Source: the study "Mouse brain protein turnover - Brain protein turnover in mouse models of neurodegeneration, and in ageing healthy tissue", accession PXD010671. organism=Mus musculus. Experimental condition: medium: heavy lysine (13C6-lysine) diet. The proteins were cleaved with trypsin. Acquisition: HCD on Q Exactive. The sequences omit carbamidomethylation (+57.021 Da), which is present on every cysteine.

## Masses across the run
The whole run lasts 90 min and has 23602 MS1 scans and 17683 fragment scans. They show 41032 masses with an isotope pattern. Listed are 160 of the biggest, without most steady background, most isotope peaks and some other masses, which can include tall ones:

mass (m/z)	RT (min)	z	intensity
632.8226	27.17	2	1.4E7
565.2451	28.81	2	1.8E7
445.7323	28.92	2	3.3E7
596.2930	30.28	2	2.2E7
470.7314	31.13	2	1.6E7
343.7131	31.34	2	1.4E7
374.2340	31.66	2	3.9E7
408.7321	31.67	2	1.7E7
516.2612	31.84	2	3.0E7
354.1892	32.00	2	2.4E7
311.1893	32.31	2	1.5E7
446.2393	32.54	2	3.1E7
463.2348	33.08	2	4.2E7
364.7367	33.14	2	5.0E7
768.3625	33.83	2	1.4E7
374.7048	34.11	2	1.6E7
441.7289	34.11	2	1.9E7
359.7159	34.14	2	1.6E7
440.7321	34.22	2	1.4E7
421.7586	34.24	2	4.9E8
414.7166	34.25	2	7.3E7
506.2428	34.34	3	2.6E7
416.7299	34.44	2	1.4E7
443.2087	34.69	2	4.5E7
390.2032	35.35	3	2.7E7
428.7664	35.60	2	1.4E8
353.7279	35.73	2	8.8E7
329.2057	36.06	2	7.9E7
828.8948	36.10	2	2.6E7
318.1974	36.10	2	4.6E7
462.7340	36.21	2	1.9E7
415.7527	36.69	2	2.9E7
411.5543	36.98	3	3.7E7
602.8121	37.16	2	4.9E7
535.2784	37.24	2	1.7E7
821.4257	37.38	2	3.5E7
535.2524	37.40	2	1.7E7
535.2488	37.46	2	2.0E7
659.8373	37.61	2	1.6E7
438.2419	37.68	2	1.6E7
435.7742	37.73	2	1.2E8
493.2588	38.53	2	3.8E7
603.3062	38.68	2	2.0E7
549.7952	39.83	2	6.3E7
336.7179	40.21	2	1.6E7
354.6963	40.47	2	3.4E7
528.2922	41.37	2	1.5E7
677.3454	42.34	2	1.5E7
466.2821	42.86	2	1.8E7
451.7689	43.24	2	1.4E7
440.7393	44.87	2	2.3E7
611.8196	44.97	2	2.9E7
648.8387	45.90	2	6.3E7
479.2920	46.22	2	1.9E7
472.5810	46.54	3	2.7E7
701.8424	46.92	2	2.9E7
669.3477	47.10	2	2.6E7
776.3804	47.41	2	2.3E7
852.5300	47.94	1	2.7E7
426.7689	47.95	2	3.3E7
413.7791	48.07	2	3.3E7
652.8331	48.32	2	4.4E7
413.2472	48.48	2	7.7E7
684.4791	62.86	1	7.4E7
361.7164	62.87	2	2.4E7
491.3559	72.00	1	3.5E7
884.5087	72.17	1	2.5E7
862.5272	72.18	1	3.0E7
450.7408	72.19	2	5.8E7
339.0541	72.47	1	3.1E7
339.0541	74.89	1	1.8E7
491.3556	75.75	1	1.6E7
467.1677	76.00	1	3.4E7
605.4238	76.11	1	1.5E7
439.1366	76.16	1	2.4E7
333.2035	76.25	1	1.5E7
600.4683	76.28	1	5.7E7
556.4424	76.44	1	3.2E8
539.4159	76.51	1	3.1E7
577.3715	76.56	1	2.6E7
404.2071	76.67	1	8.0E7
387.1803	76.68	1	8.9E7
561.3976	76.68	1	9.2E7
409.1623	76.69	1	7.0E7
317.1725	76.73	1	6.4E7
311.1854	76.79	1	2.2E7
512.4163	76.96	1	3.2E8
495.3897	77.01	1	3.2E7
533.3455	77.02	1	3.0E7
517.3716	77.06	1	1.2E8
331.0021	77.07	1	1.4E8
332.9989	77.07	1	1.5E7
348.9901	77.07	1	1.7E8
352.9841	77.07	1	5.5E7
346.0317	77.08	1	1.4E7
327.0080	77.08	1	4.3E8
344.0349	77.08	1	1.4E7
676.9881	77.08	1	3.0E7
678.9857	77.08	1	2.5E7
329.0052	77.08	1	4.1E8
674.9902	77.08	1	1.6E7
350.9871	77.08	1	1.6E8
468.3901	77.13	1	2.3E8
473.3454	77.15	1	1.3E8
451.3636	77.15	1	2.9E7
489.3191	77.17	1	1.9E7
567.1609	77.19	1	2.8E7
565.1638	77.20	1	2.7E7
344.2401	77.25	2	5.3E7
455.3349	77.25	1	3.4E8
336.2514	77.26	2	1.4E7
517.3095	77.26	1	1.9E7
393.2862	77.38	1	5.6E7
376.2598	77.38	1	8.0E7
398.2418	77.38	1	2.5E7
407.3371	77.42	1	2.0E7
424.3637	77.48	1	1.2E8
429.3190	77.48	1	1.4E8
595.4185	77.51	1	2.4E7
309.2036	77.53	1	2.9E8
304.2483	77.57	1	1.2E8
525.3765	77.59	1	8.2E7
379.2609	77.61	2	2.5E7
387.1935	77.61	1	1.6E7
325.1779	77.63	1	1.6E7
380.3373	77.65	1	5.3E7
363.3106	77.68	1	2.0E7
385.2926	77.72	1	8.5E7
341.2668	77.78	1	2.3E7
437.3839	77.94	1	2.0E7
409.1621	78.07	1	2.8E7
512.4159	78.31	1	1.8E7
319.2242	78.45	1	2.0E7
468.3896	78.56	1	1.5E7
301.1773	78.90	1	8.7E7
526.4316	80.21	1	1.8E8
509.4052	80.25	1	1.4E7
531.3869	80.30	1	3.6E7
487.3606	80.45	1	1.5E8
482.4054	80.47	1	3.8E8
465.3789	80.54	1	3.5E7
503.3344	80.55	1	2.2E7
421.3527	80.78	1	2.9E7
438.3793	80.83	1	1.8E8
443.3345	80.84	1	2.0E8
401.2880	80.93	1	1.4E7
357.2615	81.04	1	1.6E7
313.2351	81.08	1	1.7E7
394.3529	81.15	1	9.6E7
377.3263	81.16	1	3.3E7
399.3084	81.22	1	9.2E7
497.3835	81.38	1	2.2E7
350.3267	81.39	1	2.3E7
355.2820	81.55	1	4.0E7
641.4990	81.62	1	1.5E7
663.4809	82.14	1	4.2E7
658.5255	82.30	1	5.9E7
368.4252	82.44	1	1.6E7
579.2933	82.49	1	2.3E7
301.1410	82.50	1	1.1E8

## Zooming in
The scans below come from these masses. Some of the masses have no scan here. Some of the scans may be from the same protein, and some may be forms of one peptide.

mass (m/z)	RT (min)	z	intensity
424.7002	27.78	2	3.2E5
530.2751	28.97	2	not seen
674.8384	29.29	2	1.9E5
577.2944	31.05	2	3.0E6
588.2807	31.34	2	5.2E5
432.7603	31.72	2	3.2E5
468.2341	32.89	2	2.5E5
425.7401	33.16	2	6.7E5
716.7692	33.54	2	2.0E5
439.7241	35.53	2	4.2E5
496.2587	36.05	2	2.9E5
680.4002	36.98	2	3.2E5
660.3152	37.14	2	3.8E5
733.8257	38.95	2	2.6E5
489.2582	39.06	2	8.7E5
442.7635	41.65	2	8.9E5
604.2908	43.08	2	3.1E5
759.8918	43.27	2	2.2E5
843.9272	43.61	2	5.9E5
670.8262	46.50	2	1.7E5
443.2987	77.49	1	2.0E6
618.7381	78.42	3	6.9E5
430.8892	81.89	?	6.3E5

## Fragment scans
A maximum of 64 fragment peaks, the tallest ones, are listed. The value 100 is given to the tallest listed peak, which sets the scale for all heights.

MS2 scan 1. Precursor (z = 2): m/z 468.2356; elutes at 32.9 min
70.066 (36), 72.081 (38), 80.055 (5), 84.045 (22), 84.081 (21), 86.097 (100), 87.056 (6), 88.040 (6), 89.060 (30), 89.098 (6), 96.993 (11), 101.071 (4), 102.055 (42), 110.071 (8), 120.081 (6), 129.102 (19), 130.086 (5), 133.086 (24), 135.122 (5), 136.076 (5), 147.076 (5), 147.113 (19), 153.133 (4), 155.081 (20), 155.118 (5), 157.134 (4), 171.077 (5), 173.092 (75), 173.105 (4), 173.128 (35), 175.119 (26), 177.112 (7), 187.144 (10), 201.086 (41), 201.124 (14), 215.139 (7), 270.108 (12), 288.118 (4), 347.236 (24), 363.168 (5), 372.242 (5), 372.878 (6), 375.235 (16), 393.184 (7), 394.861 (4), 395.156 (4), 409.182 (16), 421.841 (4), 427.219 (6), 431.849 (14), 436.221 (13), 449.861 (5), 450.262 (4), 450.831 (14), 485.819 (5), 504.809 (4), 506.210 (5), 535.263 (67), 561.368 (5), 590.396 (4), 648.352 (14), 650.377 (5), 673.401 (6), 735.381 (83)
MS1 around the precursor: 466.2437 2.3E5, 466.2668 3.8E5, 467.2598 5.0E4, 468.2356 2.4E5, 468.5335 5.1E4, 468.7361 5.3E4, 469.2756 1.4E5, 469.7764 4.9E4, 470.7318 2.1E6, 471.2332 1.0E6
Peptide call: AESICSLR - firm
Source protein: Ribosomal protein S6 kinase delta-1 (Rps6kc1, Q8BLK9)
What each peak is:
imm. L/I 86.097
y(6)+ 735.381
a(2)+ 173.092
y(4)+ 535.263
imm. E 102.055
b(2)+ 201.086
internal-SI-CO 173.128
y(1)+ 175.119
imm. E-H2O 84.045
y(3)+ 375.235
y(5)+ 648.352
internal-SI 201.124
b(3)-H2O+ 270.108
b(3)+ 288.118

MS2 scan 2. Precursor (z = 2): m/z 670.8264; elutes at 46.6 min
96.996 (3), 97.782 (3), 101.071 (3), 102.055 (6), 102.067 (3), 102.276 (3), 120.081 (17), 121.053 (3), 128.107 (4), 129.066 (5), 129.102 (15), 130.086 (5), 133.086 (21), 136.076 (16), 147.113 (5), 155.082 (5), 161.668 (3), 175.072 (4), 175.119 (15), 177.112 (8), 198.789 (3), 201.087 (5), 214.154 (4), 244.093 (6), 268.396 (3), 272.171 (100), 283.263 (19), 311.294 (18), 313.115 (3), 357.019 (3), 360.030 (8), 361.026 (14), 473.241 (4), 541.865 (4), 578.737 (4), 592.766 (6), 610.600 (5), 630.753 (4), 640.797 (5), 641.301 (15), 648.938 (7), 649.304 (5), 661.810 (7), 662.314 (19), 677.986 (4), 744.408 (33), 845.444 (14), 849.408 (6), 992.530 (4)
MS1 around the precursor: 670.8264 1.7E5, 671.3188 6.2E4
Peptide call: SSSSFTPFIDPR - good
Source protein: Mitogen-activated protein kinase kinase kinase kinase 4 (Map4k4, P97820)
What each peak is:
y(2)+ 272.171
y(6)+ 744.408
p-NH3++ 662.314
imm. F 120.081
y(1)+ 175.119
y(7)+ 845.444
p-H2O++ 661.810
b(3)-H2O+ 244.093
internal-PFID 473.241
y(8)+ 992.530
b(2)+ 175.072

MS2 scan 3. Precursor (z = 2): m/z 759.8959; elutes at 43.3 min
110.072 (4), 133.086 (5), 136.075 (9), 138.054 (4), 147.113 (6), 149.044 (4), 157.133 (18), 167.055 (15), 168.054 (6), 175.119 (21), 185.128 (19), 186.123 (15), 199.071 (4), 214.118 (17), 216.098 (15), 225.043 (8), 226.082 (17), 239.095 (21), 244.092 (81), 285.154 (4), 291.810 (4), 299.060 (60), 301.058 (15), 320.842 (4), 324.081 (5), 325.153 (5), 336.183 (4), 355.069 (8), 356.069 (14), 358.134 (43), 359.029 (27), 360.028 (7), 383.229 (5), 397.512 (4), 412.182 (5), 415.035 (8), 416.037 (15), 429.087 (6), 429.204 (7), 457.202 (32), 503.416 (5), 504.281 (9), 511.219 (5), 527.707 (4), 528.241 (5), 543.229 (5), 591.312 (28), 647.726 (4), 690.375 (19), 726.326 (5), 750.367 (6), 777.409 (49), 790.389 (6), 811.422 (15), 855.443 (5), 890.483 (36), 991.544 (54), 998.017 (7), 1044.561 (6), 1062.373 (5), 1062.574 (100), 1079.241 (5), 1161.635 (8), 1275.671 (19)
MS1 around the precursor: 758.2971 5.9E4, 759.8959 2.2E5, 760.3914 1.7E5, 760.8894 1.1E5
Peptide call: NENVATLSVSSLER - firm
Source protein: Adhesion G protein-coupled receptor B1 (Adgrb1, Q3UHD1)
What each peak is:
y(10)+ 1062.574
b(2)+ 244.092
y(9)+ 991.544
y(7)+ 777.409
b(3)+ 358.134
y(8)+ 890.483
b(4)+ 457.202
y(5)+ 591.312
y(1)+ 175.119
y(12)+ 1275.671
y(6)+ 690.375
internal-NV 214.118
b(2)-H2O+ 226.082
internal-NV-CO 186.123
a(2)+ 216.098
y(4)+ 504.281
y(11)+ 1161.635
a(4)+ 429.204
y(10)-H2O+ 1044.561
b(5)-NH3+ 511.219
b(5)+ 528.241
internal-NVA 285.154

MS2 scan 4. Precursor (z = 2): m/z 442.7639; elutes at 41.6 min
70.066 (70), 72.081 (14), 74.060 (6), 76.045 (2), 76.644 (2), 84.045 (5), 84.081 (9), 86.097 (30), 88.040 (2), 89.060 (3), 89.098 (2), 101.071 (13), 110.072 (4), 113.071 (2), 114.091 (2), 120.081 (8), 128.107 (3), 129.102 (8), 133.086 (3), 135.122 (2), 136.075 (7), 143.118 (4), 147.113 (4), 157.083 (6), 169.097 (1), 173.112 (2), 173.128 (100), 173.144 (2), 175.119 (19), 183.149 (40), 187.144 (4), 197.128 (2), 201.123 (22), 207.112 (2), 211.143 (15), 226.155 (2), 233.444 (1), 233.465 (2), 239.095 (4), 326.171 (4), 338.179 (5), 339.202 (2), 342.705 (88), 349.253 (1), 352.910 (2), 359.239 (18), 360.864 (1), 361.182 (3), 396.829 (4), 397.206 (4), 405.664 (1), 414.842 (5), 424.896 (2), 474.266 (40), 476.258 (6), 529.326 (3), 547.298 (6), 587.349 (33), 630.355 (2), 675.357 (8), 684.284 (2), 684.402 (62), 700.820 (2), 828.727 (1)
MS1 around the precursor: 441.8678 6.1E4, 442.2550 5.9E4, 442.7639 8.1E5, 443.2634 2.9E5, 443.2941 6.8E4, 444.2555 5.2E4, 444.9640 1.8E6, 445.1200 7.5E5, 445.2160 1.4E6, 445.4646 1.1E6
Peptide call: TVPLDALR - firm
Source protein: Adhesion G protein-coupled receptor B1 (Adgrb1, Q3UHD1)
What each peak is:
a(2)+ 173.128
y(6)++ 342.705
imm. P 70.066
y(6)+ 684.402
y(4)+ 474.266
internal-PL-CO 183.149
y(5)+ 587.349
imm. L/I 86.097
b(2)+ 201.123
y(1)+ 175.119
y(3)+ 359.239
internal-PL 211.143
imm. V 72.081
a(1)+ 74.060
internal-PLD 326.171
internal-PLDA 397.206
imm. D 88.040
internal-VP 197.128

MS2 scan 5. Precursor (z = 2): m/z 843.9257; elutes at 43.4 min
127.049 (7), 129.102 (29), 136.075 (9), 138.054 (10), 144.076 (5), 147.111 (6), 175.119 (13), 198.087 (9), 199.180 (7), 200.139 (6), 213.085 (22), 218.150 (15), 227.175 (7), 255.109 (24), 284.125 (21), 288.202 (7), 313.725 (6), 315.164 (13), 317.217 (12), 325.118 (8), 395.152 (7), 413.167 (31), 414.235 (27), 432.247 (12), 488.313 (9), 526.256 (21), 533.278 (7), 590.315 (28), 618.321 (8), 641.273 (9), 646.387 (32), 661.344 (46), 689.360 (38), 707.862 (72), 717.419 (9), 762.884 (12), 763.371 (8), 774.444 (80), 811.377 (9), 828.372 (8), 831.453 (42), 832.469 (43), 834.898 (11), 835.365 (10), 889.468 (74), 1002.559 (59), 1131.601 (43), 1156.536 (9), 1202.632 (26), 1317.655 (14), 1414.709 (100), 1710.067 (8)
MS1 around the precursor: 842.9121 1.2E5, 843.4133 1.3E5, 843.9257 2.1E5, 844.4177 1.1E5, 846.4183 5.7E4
Peptide call: GSQPDAELDGAGTSLLR - good
Source protein: Proline-rich transmembrane protein 3 (Prrt3, Q6PE13)
What each peak is:
y(14)+ 1414.709
y(8)+ 774.444
y(9)+ 889.468
y(14)++ 707.862
y(10)+ 1002.559
y(11)+ 1131.601
y(6)+ 646.387
internal-PDAE 413.167
y(12)+ 1202.632
b(3)-H2O+ 255.109
internal-PD 213.085
internal-PDA 284.125
y(13)+ 1317.655
y(1)+ 175.119
y(15)-H2O++ 762.884
p-H2O++ 834.898
y(4)+ 488.313
y(7)+ 717.419
internal-PDAELD 641.273
y(15)-NH3++ 763.371
internal-LL 227.175
internal-LL-CO 199.180
b(2)-H2O+ 127.049
y(2)+ 288.202

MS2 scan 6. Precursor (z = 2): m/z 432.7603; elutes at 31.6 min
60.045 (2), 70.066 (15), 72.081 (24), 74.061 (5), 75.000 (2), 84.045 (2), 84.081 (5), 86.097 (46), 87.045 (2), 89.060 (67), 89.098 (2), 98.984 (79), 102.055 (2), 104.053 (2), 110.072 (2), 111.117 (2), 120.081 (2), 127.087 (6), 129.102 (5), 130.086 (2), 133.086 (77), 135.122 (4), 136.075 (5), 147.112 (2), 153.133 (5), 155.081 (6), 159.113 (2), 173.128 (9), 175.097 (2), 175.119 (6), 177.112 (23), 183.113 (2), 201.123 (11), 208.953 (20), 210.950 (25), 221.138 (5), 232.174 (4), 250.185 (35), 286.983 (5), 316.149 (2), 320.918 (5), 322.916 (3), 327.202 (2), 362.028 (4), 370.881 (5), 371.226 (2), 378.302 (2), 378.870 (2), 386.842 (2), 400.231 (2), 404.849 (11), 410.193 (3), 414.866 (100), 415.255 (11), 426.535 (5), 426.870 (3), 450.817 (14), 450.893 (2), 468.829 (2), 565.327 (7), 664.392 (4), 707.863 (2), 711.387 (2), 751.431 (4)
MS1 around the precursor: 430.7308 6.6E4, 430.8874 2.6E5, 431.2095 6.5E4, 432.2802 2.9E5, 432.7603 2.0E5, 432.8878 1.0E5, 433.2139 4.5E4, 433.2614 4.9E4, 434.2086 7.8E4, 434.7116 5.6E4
Peptide call: LSVTVDPK[Label:13C(6)] - fair
Source protein: Vigilin (Hdlbp, Q8VDJ3), if the peptide is right
What each peak is:
imm. L/I 86.097
y(2)+ 250.185
imm. V 72.081
imm. P 70.066
b(2)+ 201.123
a(2)+ 173.128
y(5)+ 565.327
y(1)+ 153.133
imm. T 74.061
y(6)+ 664.392
y(1)-H2O+ 135.122
y(7)+ 751.431
y(2)-H2O+ 232.174
internal-TVD 316.149
b(2)-H2O+ 183.113
imm. S 60.045

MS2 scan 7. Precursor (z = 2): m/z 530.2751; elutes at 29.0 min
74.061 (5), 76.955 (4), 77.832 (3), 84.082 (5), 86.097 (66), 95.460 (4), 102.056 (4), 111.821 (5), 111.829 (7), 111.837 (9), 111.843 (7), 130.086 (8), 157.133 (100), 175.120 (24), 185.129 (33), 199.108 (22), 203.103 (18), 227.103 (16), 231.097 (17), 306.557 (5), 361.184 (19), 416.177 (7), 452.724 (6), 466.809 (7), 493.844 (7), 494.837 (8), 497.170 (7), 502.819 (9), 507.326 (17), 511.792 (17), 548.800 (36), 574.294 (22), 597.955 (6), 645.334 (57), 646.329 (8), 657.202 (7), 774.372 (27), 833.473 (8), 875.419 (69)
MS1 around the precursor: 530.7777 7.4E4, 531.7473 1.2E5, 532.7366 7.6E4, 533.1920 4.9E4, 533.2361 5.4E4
Peptide call: AITEANVADR - firm
Source protein: Alpha-mannosidase 2x (Man2a2, Q8BRK9)
What each peak is:
a(2)+ 157.133
y(8)+ 875.419
imm. L/I 86.097
y(6)+ 645.334
b(2)+ 185.129
y(7)+ 774.372
y(1)+ 175.120
y(5)+ 574.294
y(3)+ 361.184
internal-TE-CO 203.103
internal-TE 231.097
internal-TEAN 416.177
imm. T 74.061
imm. E 102.056

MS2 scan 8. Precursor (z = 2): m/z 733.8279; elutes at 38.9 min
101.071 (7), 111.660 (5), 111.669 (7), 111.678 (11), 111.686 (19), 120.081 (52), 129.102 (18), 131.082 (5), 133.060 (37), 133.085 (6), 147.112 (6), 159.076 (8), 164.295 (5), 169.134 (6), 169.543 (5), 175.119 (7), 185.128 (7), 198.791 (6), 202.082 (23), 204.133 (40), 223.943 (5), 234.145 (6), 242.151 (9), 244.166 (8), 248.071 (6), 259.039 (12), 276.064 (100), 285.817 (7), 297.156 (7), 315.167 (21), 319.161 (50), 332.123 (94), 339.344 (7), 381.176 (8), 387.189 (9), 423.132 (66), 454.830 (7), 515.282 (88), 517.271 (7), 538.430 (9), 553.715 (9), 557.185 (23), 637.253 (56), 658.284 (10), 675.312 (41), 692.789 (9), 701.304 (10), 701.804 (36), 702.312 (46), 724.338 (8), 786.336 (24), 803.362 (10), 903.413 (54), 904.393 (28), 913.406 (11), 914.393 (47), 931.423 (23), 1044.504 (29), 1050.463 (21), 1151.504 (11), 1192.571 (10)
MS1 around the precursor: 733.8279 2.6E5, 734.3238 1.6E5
Peptide call: DCFLQQCPVDGK - firm
Source protein: Adhesion G protein-coupled receptor B1 (Adgrb1, Q3UHD1)
What each peak is:
b(2)+ 276.064
y(5)+ 515.282
b(3)+ 423.132
imm. F 120.081
y(3)+ 319.161
y(8)-NH3+ 914.393
y(6)+ 675.312
y(2)+ 204.133
y(9)+ 1044.504
y(7)-NH3+ 786.336
y(8)+ 931.423
y(1)-H2O+ 129.102
y(6)-NH3+ 658.284
y(7)+ 803.362
internal-LQ 242.151
imm. Q 101.071
a(2)+ 248.071
y(1)+ 147.112

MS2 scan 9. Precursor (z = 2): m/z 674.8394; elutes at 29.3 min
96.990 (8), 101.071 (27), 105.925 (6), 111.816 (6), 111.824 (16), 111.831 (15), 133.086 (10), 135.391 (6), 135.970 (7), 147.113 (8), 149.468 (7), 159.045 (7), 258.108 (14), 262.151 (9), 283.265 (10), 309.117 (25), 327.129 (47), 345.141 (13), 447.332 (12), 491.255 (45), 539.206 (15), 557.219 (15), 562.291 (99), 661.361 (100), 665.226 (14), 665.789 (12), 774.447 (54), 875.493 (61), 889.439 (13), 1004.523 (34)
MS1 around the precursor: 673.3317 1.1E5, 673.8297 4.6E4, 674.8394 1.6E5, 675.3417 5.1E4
Peptide call: ESQETLVATQSR - firm
Source protein: Liprin-alpha 4 (Ppfia4, B8QI36)
What each peak is:
y(6)+ 661.361
y(5)+ 562.291
y(8)+ 875.493
y(7)+ 774.447
b(3)-H2O+ 327.129
y(4)+ 491.255
y(9)+ 1004.523
imm. Q 101.071
b(5)-H2O+ 557.219
internal-QE 258.108
b(3)+ 345.141
y(2)+ 262.151

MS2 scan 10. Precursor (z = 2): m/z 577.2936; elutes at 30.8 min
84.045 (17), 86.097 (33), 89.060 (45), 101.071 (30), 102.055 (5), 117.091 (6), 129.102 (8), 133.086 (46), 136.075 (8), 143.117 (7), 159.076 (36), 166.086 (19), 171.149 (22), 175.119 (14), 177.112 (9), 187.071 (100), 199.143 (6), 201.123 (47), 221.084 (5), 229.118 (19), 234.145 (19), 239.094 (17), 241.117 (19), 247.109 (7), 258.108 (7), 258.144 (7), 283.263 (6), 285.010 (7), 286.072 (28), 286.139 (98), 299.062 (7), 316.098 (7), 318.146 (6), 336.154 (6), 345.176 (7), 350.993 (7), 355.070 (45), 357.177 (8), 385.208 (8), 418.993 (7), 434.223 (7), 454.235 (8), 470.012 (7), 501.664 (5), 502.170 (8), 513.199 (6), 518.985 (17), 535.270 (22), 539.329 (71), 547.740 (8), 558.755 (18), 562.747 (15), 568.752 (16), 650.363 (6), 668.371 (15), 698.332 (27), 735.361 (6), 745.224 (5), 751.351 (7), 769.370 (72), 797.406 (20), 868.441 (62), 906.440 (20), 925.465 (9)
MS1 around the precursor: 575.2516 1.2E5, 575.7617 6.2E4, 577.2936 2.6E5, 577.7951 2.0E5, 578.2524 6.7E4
Peptide call: DAVVAYTAESK - firm
Source protein: Solute carrier family 12 member 2 (Slc12a2, P55012)
What each peak is:
b(2)+ 187.071
b(3)+ 286.139
y(7)+ 769.370
y(8)+ 868.441
a(2)+ 159.076
y(6)+ 698.332
y(5)+ 535.270
y(2)+ 234.145
imm. E-H2O 84.045
imm. Y 136.075
y(1)-H2O+ 129.102
b(4)+ 385.208
a(3)+ 258.144
y(4)+ 434.223
y(3)-H2O+ 345.176
internal-AYT-H2O 318.146
internal-AYT 336.154
imm. E 102.055

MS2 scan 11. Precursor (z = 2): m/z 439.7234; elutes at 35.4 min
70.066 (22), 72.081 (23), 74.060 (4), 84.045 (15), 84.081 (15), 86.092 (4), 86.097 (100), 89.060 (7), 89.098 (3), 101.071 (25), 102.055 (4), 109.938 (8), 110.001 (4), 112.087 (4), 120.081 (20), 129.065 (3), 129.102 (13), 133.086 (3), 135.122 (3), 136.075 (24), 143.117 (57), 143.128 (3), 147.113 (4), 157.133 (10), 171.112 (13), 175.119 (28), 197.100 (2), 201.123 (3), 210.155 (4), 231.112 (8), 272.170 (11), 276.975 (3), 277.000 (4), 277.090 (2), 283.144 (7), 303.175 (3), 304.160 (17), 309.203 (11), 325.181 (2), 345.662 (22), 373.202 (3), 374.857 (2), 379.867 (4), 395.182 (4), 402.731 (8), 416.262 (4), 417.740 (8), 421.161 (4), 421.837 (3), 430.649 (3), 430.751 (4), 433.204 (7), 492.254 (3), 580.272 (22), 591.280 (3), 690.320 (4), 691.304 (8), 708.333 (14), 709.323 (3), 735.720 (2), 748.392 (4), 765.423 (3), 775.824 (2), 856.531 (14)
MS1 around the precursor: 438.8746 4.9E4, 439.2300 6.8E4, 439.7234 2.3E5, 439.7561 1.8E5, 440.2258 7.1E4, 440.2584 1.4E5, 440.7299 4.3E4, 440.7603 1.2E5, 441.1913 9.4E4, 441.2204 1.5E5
Peptide call: GLQFEER - firm
Source protein: Transmembrane protein 132B (Tmem132b, F7BAB2)
What each peak is:
imm. L/I 86.097
a(2)+ 143.117
y(1)+ 175.119
imm. Q 101.071
y(5)-H2O++ 345.662
y(4)+ 580.272
imm. F 120.081
y(2)+ 304.160
imm. E-H2O 84.045
y(5)+ 708.333
b(2)+ 171.112
y(5)-NH3+ 691.304
y(3)+ 433.204
y(5)-H2O+ 690.320
imm. E 102.055
imm. R-NH3 112.087

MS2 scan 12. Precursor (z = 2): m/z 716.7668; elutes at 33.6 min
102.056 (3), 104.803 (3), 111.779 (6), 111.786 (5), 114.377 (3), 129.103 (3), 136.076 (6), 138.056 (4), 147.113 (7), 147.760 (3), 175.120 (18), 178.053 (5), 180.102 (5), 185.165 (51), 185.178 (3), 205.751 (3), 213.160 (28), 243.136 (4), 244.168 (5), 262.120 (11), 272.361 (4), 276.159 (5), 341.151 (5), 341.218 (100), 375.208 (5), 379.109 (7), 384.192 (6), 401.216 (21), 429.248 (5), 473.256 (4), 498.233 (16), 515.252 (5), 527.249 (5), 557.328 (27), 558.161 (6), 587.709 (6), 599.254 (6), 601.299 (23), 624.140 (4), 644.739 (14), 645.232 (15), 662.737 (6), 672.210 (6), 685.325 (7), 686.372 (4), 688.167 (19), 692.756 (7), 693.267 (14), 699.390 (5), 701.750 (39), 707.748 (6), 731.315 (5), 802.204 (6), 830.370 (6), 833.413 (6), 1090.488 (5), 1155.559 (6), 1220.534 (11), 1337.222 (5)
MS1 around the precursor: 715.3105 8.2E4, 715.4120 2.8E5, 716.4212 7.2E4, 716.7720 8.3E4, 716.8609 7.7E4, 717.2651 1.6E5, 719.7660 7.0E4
Peptide call: no reliable match

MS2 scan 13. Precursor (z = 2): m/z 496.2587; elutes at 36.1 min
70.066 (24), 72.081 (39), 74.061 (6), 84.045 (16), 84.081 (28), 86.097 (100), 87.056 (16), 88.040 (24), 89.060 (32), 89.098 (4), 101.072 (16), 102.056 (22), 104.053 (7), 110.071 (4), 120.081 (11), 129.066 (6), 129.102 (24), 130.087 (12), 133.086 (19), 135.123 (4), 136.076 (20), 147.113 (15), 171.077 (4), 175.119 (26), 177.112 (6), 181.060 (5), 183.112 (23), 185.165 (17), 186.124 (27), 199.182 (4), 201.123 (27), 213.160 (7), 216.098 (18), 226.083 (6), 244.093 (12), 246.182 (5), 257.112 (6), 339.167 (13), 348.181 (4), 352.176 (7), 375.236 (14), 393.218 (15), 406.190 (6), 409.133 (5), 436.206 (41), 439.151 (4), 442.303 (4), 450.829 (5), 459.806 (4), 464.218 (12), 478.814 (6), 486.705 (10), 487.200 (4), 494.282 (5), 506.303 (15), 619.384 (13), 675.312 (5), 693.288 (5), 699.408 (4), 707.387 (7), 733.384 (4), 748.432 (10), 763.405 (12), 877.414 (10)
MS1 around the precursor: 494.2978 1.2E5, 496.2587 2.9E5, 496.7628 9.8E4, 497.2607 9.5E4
Peptide call: NEELIM[Oxidation]VK - firm
Source protein: Proline-rich transmembrane protein 3 (Prrt3, Q6PE13)
What each peak is:
imm. L/I 86.097
imm. V 72.081
imm. K-NH3 84.081
y(1)-H2O+ 129.102
imm. E 102.056
a(2)+ 216.098
a(1)+ 87.056
imm. E-H2O 84.045
y(1)+ 147.113
y(3)+ 393.218
y(4)+ 506.303
y(5)+ 619.384
b(2)+ 244.093
y(1)-NH3+ 130.087
y(6)+ 748.432
imm. M 104.053
b(2)-H2O+ 226.083
y(2)+ 246.182
y(4)-CH4SO+ 442.303

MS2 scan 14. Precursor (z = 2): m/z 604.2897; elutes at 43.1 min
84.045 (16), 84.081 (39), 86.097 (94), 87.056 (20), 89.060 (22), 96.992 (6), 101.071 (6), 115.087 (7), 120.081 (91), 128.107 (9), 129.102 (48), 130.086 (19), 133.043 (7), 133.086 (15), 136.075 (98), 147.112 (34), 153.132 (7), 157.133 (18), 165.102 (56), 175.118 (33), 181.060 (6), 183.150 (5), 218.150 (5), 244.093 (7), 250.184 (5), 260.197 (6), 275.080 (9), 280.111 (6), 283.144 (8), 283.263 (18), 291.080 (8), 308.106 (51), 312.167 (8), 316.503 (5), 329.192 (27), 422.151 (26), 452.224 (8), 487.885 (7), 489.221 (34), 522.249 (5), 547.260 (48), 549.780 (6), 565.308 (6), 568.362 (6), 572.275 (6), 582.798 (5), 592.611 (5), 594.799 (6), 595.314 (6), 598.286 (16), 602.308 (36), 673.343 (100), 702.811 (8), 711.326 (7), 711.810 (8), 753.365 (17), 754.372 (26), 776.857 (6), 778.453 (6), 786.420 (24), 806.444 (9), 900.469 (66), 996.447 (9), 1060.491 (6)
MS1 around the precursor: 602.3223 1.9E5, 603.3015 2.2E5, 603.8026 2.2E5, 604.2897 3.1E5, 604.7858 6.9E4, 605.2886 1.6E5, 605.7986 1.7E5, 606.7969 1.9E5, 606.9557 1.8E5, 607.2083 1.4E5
Peptide call: FCNIALCPGR - firm
Source protein: Adhesion G protein-coupled receptor B1 (Adgrb1, Q3UHD1)
What each peak is:
y(6)+ 673.343
imm. L/I 86.097
imm. F 120.081
y(8)+ 900.469
b(2)+ 308.106
y(5)+ 602.308
y(4)+ 489.221
y(1)+ 175.118
y(3)+ 329.192
b(3)+ 422.151
y(7)+ 786.420
imm. N 87.056
internal-CN 275.080
y(3)-NH3+ 312.167
imm. C(cam) 133.043
a(2)+ 280.111
y(9)+ 1060.491

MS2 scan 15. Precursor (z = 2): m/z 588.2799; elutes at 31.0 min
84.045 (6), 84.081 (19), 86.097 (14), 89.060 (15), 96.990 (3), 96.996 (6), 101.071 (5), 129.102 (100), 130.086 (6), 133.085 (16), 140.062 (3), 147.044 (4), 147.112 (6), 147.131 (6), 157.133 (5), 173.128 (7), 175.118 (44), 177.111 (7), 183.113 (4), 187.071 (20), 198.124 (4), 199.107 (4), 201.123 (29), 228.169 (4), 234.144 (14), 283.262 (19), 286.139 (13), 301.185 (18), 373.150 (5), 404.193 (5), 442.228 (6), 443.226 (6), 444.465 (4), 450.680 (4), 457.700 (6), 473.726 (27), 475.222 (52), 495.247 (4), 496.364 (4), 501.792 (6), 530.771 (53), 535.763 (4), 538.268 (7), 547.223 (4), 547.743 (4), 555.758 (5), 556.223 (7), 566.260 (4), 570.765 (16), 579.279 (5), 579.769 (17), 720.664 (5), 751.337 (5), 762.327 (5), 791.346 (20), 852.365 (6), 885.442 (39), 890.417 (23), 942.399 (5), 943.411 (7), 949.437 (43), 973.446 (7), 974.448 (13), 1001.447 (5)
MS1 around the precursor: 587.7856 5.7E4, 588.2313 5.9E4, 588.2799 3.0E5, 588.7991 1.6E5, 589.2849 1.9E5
Against scan 10, this peptide measures about 21.97 Da heavier. Shared peaks include scan 10's b(2)+, b(3)+ and y(2)+. Shifted by that mass: scan 10's y(7)+ to 791.346, y(8)+ to 890.417.
Peptide call: DAVVAYTAESK plus a sodium ion in place of a proton (+21.982 Da), site not determined - good
Source protein: Solute carrier family 12 member 2 (Slc12a2, P55012)
What each peak is:
y(1)-H2O+ 129.102
y(10)++ 530.771
y(8)+ 890.417
b(2)+ 187.071
y(7)+ 791.346
imm. K-NH3 84.081
p-NH3++ 579.769
y(2)+ 234.144
b(3)+ 286.139
y(1)+ 147.112
y(1)-NH3+ 130.086
p-H2O++ 579.279
y(9)++ 495.247

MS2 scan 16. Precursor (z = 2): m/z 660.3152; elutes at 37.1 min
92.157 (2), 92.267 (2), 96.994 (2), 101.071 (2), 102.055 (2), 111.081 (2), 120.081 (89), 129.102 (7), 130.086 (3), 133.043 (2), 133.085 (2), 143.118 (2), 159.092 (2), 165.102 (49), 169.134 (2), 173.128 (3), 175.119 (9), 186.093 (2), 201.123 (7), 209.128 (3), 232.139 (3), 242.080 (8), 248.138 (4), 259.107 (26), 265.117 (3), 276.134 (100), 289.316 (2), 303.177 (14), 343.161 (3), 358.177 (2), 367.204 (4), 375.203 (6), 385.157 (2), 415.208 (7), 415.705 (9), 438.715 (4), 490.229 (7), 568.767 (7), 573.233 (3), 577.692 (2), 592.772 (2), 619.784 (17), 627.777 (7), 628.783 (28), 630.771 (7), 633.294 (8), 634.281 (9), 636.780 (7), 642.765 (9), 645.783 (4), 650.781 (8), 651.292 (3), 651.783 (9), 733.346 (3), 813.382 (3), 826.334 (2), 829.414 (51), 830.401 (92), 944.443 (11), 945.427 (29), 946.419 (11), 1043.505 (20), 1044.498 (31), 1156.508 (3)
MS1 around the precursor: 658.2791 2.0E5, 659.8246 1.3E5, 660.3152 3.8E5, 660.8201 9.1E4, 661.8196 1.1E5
Peptide call: FQVDPVSEN[Deamidated]AGR - good
Source protein: Solute carrier family 12 member 2 (Slc12a2, P55012)
What each peak is:
b(2)+ 276.134
y(8)+ 830.401
imm. F 120.081
y(10)+ 1044.498
y(9)+ 945.427
b(2)-NH3+ 259.107
y(3)+ 303.177
y(8)++ 415.705
y(1)+ 175.119
y(6)+ 634.281
b(4)+ 490.229
b(3)+ 375.203
a(2)+ 248.138
internal-QVD 343.161
y(7)+ 733.346
y(8)-NH3+ 813.382
y(2)+ 232.139
b(3)-NH3+ 358.177
imm. Q 101.071
imm. E 102.055

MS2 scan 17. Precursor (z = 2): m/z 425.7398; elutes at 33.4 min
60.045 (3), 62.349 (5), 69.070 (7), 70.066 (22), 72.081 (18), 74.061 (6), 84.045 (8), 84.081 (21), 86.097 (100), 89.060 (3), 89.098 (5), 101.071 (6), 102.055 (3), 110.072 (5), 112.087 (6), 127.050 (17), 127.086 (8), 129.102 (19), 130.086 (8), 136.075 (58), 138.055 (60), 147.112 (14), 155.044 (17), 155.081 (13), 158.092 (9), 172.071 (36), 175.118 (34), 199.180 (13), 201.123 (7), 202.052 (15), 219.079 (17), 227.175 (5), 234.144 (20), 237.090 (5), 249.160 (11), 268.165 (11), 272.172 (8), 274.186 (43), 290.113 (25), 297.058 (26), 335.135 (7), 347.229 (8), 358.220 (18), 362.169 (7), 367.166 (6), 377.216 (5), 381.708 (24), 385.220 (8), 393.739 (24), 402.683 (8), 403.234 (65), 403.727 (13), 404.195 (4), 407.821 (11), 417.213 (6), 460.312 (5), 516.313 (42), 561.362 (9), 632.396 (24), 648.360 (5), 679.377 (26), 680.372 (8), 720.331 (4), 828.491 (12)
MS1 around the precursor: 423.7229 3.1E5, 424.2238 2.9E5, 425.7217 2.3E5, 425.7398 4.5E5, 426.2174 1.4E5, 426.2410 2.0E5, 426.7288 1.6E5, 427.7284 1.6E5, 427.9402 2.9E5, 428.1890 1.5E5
Peptide call: AM[Oxidation]ATLLSK - firm
Source protein: Solute carrier family 12 member 2 (Slc12a2, P55012)
What each peak is:
imm. L/I 86.097
b(3)+ 290.113
y(6)+ 632.396
y(7)-NH3++ 381.708
p-CH4SO++ 393.739
imm. K-NH3 84.081
y(2)+ 234.144
y(1)-H2O+ 129.102
b(2)+ 219.079
y(1)+ 147.112
b(2)-CH4SO+ 155.081
y(5)+ 561.362
y(1)-NH3+ 130.086
y(3)+ 347.229
imm. T 74.061
y(4)+ 460.312
imm. S 60.045

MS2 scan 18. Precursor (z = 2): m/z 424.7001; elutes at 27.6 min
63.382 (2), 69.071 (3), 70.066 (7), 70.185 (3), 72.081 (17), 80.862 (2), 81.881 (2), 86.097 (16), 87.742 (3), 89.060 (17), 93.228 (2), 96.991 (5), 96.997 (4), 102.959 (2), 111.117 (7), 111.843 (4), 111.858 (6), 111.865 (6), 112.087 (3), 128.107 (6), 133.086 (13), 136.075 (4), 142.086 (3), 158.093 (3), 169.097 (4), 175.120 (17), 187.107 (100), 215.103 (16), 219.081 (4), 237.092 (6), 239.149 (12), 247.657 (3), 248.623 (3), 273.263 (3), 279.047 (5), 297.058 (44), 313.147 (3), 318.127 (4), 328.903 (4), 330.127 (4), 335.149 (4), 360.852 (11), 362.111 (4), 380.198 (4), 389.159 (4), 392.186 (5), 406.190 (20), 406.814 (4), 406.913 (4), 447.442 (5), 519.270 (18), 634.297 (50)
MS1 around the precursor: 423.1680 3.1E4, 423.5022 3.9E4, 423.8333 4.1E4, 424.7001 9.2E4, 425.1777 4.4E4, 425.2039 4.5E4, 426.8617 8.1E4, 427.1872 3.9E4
Peptide call: DVDLACR - good; alternatively DVDIACR - speculative
Source protein: Adhesion G protein-coupled receptor B1 (Adgrb1, Q3UHD1) (or a close relative)
What each peak is under the best match:
a(2)+ 187.107
y(5)+ 634.297
y(3)+ 406.190
y(4)+ 519.270
imm. V 72.081
y(1)+ 175.120
imm. L/I 86.097
b(2)+ 215.103
y(3)-NH3+ 389.159
y(2)+ 335.149
y(2)-NH3+ 318.127
b(3)+ 330.127
y(1)-NH3+ 158.093
imm. R-NH3 112.087

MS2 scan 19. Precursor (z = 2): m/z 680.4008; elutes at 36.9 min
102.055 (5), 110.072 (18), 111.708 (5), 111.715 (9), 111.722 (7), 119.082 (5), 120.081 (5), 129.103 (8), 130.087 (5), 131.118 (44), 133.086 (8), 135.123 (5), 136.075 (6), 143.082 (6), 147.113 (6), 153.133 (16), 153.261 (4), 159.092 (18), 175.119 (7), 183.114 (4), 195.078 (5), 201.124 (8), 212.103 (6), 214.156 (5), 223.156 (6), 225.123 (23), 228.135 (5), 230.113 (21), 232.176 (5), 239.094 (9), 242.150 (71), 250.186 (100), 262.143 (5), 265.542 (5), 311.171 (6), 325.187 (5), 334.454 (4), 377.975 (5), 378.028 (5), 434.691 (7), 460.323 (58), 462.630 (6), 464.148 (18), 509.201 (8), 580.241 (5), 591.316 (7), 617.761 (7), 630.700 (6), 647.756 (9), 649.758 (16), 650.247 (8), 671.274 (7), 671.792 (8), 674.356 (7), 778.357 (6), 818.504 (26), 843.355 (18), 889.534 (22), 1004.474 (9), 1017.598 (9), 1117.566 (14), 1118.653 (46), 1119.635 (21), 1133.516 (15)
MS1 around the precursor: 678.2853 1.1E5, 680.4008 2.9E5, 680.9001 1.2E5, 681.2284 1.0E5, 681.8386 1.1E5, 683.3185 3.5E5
Peptide call: LQTQASATVPIPK[Label:13C(6)] - firm
Source protein: Vigilin (Hdlbp, Q8VDJ3)
What each peak is:
y(2)+ 250.186
b(2)+ 242.150
y(4)+ 460.323
y(11)+ 1118.653
y(8)+ 818.504
b(2)-NH3+ 225.123
y(9)+ 889.534
internal-QT 230.113
y(1)+ 153.133
y(10)+ 1017.598
internal-TV 201.124
internal-QT-H2O 212.103
y(1)-H2O+ 135.123
a(2)+ 214.156
y(2)-H2O+ 232.176
b(3)-H2O+ 325.187
internal-TV-H2O 183.114

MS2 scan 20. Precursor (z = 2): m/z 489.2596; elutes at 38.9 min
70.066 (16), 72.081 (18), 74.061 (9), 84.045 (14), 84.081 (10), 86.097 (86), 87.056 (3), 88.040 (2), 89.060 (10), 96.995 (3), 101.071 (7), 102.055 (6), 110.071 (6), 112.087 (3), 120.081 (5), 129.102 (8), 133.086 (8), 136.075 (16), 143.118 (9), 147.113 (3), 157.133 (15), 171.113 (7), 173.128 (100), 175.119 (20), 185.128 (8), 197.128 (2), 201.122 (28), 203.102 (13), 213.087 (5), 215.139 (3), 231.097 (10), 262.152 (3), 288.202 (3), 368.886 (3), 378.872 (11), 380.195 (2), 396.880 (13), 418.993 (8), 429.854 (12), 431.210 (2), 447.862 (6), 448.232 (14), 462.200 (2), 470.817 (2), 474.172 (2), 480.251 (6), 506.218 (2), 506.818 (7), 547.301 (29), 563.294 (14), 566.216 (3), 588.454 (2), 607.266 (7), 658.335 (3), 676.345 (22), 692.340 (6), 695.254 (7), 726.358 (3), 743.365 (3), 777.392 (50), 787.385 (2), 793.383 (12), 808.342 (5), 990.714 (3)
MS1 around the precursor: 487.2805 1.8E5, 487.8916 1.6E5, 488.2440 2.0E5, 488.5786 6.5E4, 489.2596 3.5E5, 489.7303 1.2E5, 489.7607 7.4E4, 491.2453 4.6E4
Peptide call: SLTEVCLR - firm
Source protein: Proline-rich transmembrane protein 3 (Prrt3, Q6PE13)
What each peak is:
a(2)+ 173.128
imm. L/I 86.097
y(6)+ 777.392
y(4)+ 547.301
b(2)+ 201.122
y(5)+ 676.345
y(1)+ 175.119
imm. V 72.081
y(3)+ 448.232
imm. E-H2O 84.045
internal-TE-CO 203.102
internal-TE 231.097
imm. T 74.061
imm. E 102.055
p-H2O++ 480.251
internal-TE-H2O 213.087
y(2)+ 288.202
y(5)-H2O+ 658.335
internal-LT 215.139
imm. R-NH3 112.087
b(4)+ 431.210
y(6)-H2O++ 380.195
internal-LT-H2O 197.128

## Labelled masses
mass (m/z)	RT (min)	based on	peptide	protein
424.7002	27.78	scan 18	DVDLACR	Adgrb1 (or a close relative)
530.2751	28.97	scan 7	AITEANVADR	Man2a2
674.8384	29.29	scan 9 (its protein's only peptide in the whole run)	ESQETLVATQSR	Ppfia4 (rests on one peptide)
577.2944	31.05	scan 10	DAVVAYTAESK	Slc12a2
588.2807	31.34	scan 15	DAVVAYTAESK and a sodium ion in place of a proton (+21.982 Da), position not fixed by the fragments	Slc12a2
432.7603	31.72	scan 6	LSVTVDPK[Label:13C(6)] (uncertain)	Hdlbp, if the peptide is right
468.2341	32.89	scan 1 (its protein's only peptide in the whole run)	AESICSLR	Rps6kc1 (rests on one peptide)
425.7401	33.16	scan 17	AM[Oxidation]ATLLSK	Slc12a2
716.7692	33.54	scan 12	unassigned	-
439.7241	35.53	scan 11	GLQFEER	Tmem132b
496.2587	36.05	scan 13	NEELIM[Oxidation]VK	Prrt3
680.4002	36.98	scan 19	LQTQASATVPIPK[Label:13C(6)]	Hdlbp
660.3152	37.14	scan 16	FQVDPVSEN[Deamidated]AGR	Slc12a2
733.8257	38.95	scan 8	DCFLQQCPVDGK	Adgrb1
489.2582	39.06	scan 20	SLTEVCLR	Prrt3
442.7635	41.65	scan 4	TVPLDALR	Adgrb1
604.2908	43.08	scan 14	FCNIALCPGR	Adgrb1
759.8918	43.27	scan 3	NENVATLSVSSLER	Adgrb1
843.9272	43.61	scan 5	GSQPDAELDGAGTSLLR	Prrt3
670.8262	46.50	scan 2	SSSSFTPFIDPR	Map4k4
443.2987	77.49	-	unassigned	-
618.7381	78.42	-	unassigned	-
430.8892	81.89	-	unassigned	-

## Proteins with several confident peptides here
- Scans 3, 4, 8, 14 and 18: 5 peptides of Adhesion G protein-coupled receptor B1 (Adgrb1, Q3UHD1). These scans cover residues 455-464, 513-524, 911-918, 1228-1234 and 1457-1470 of its 1582 residues. 1 of the peptides could also come from a close relative.
- Scans 5, 13 and 20: 3 peptides of Proline-rich transmembrane protein 3 (Prrt3, Q6PE13). These scans cover residues 176-183, 844-860 and 865-872 of its 971 residues.
- Scans 10, 15, 16 and 17: 3 peptides of Solute carrier family 12 member 2 (Slc12a2, P55012). These scans cover residues 78-89, 263-273 and 1064-1071 of its 1205 residues.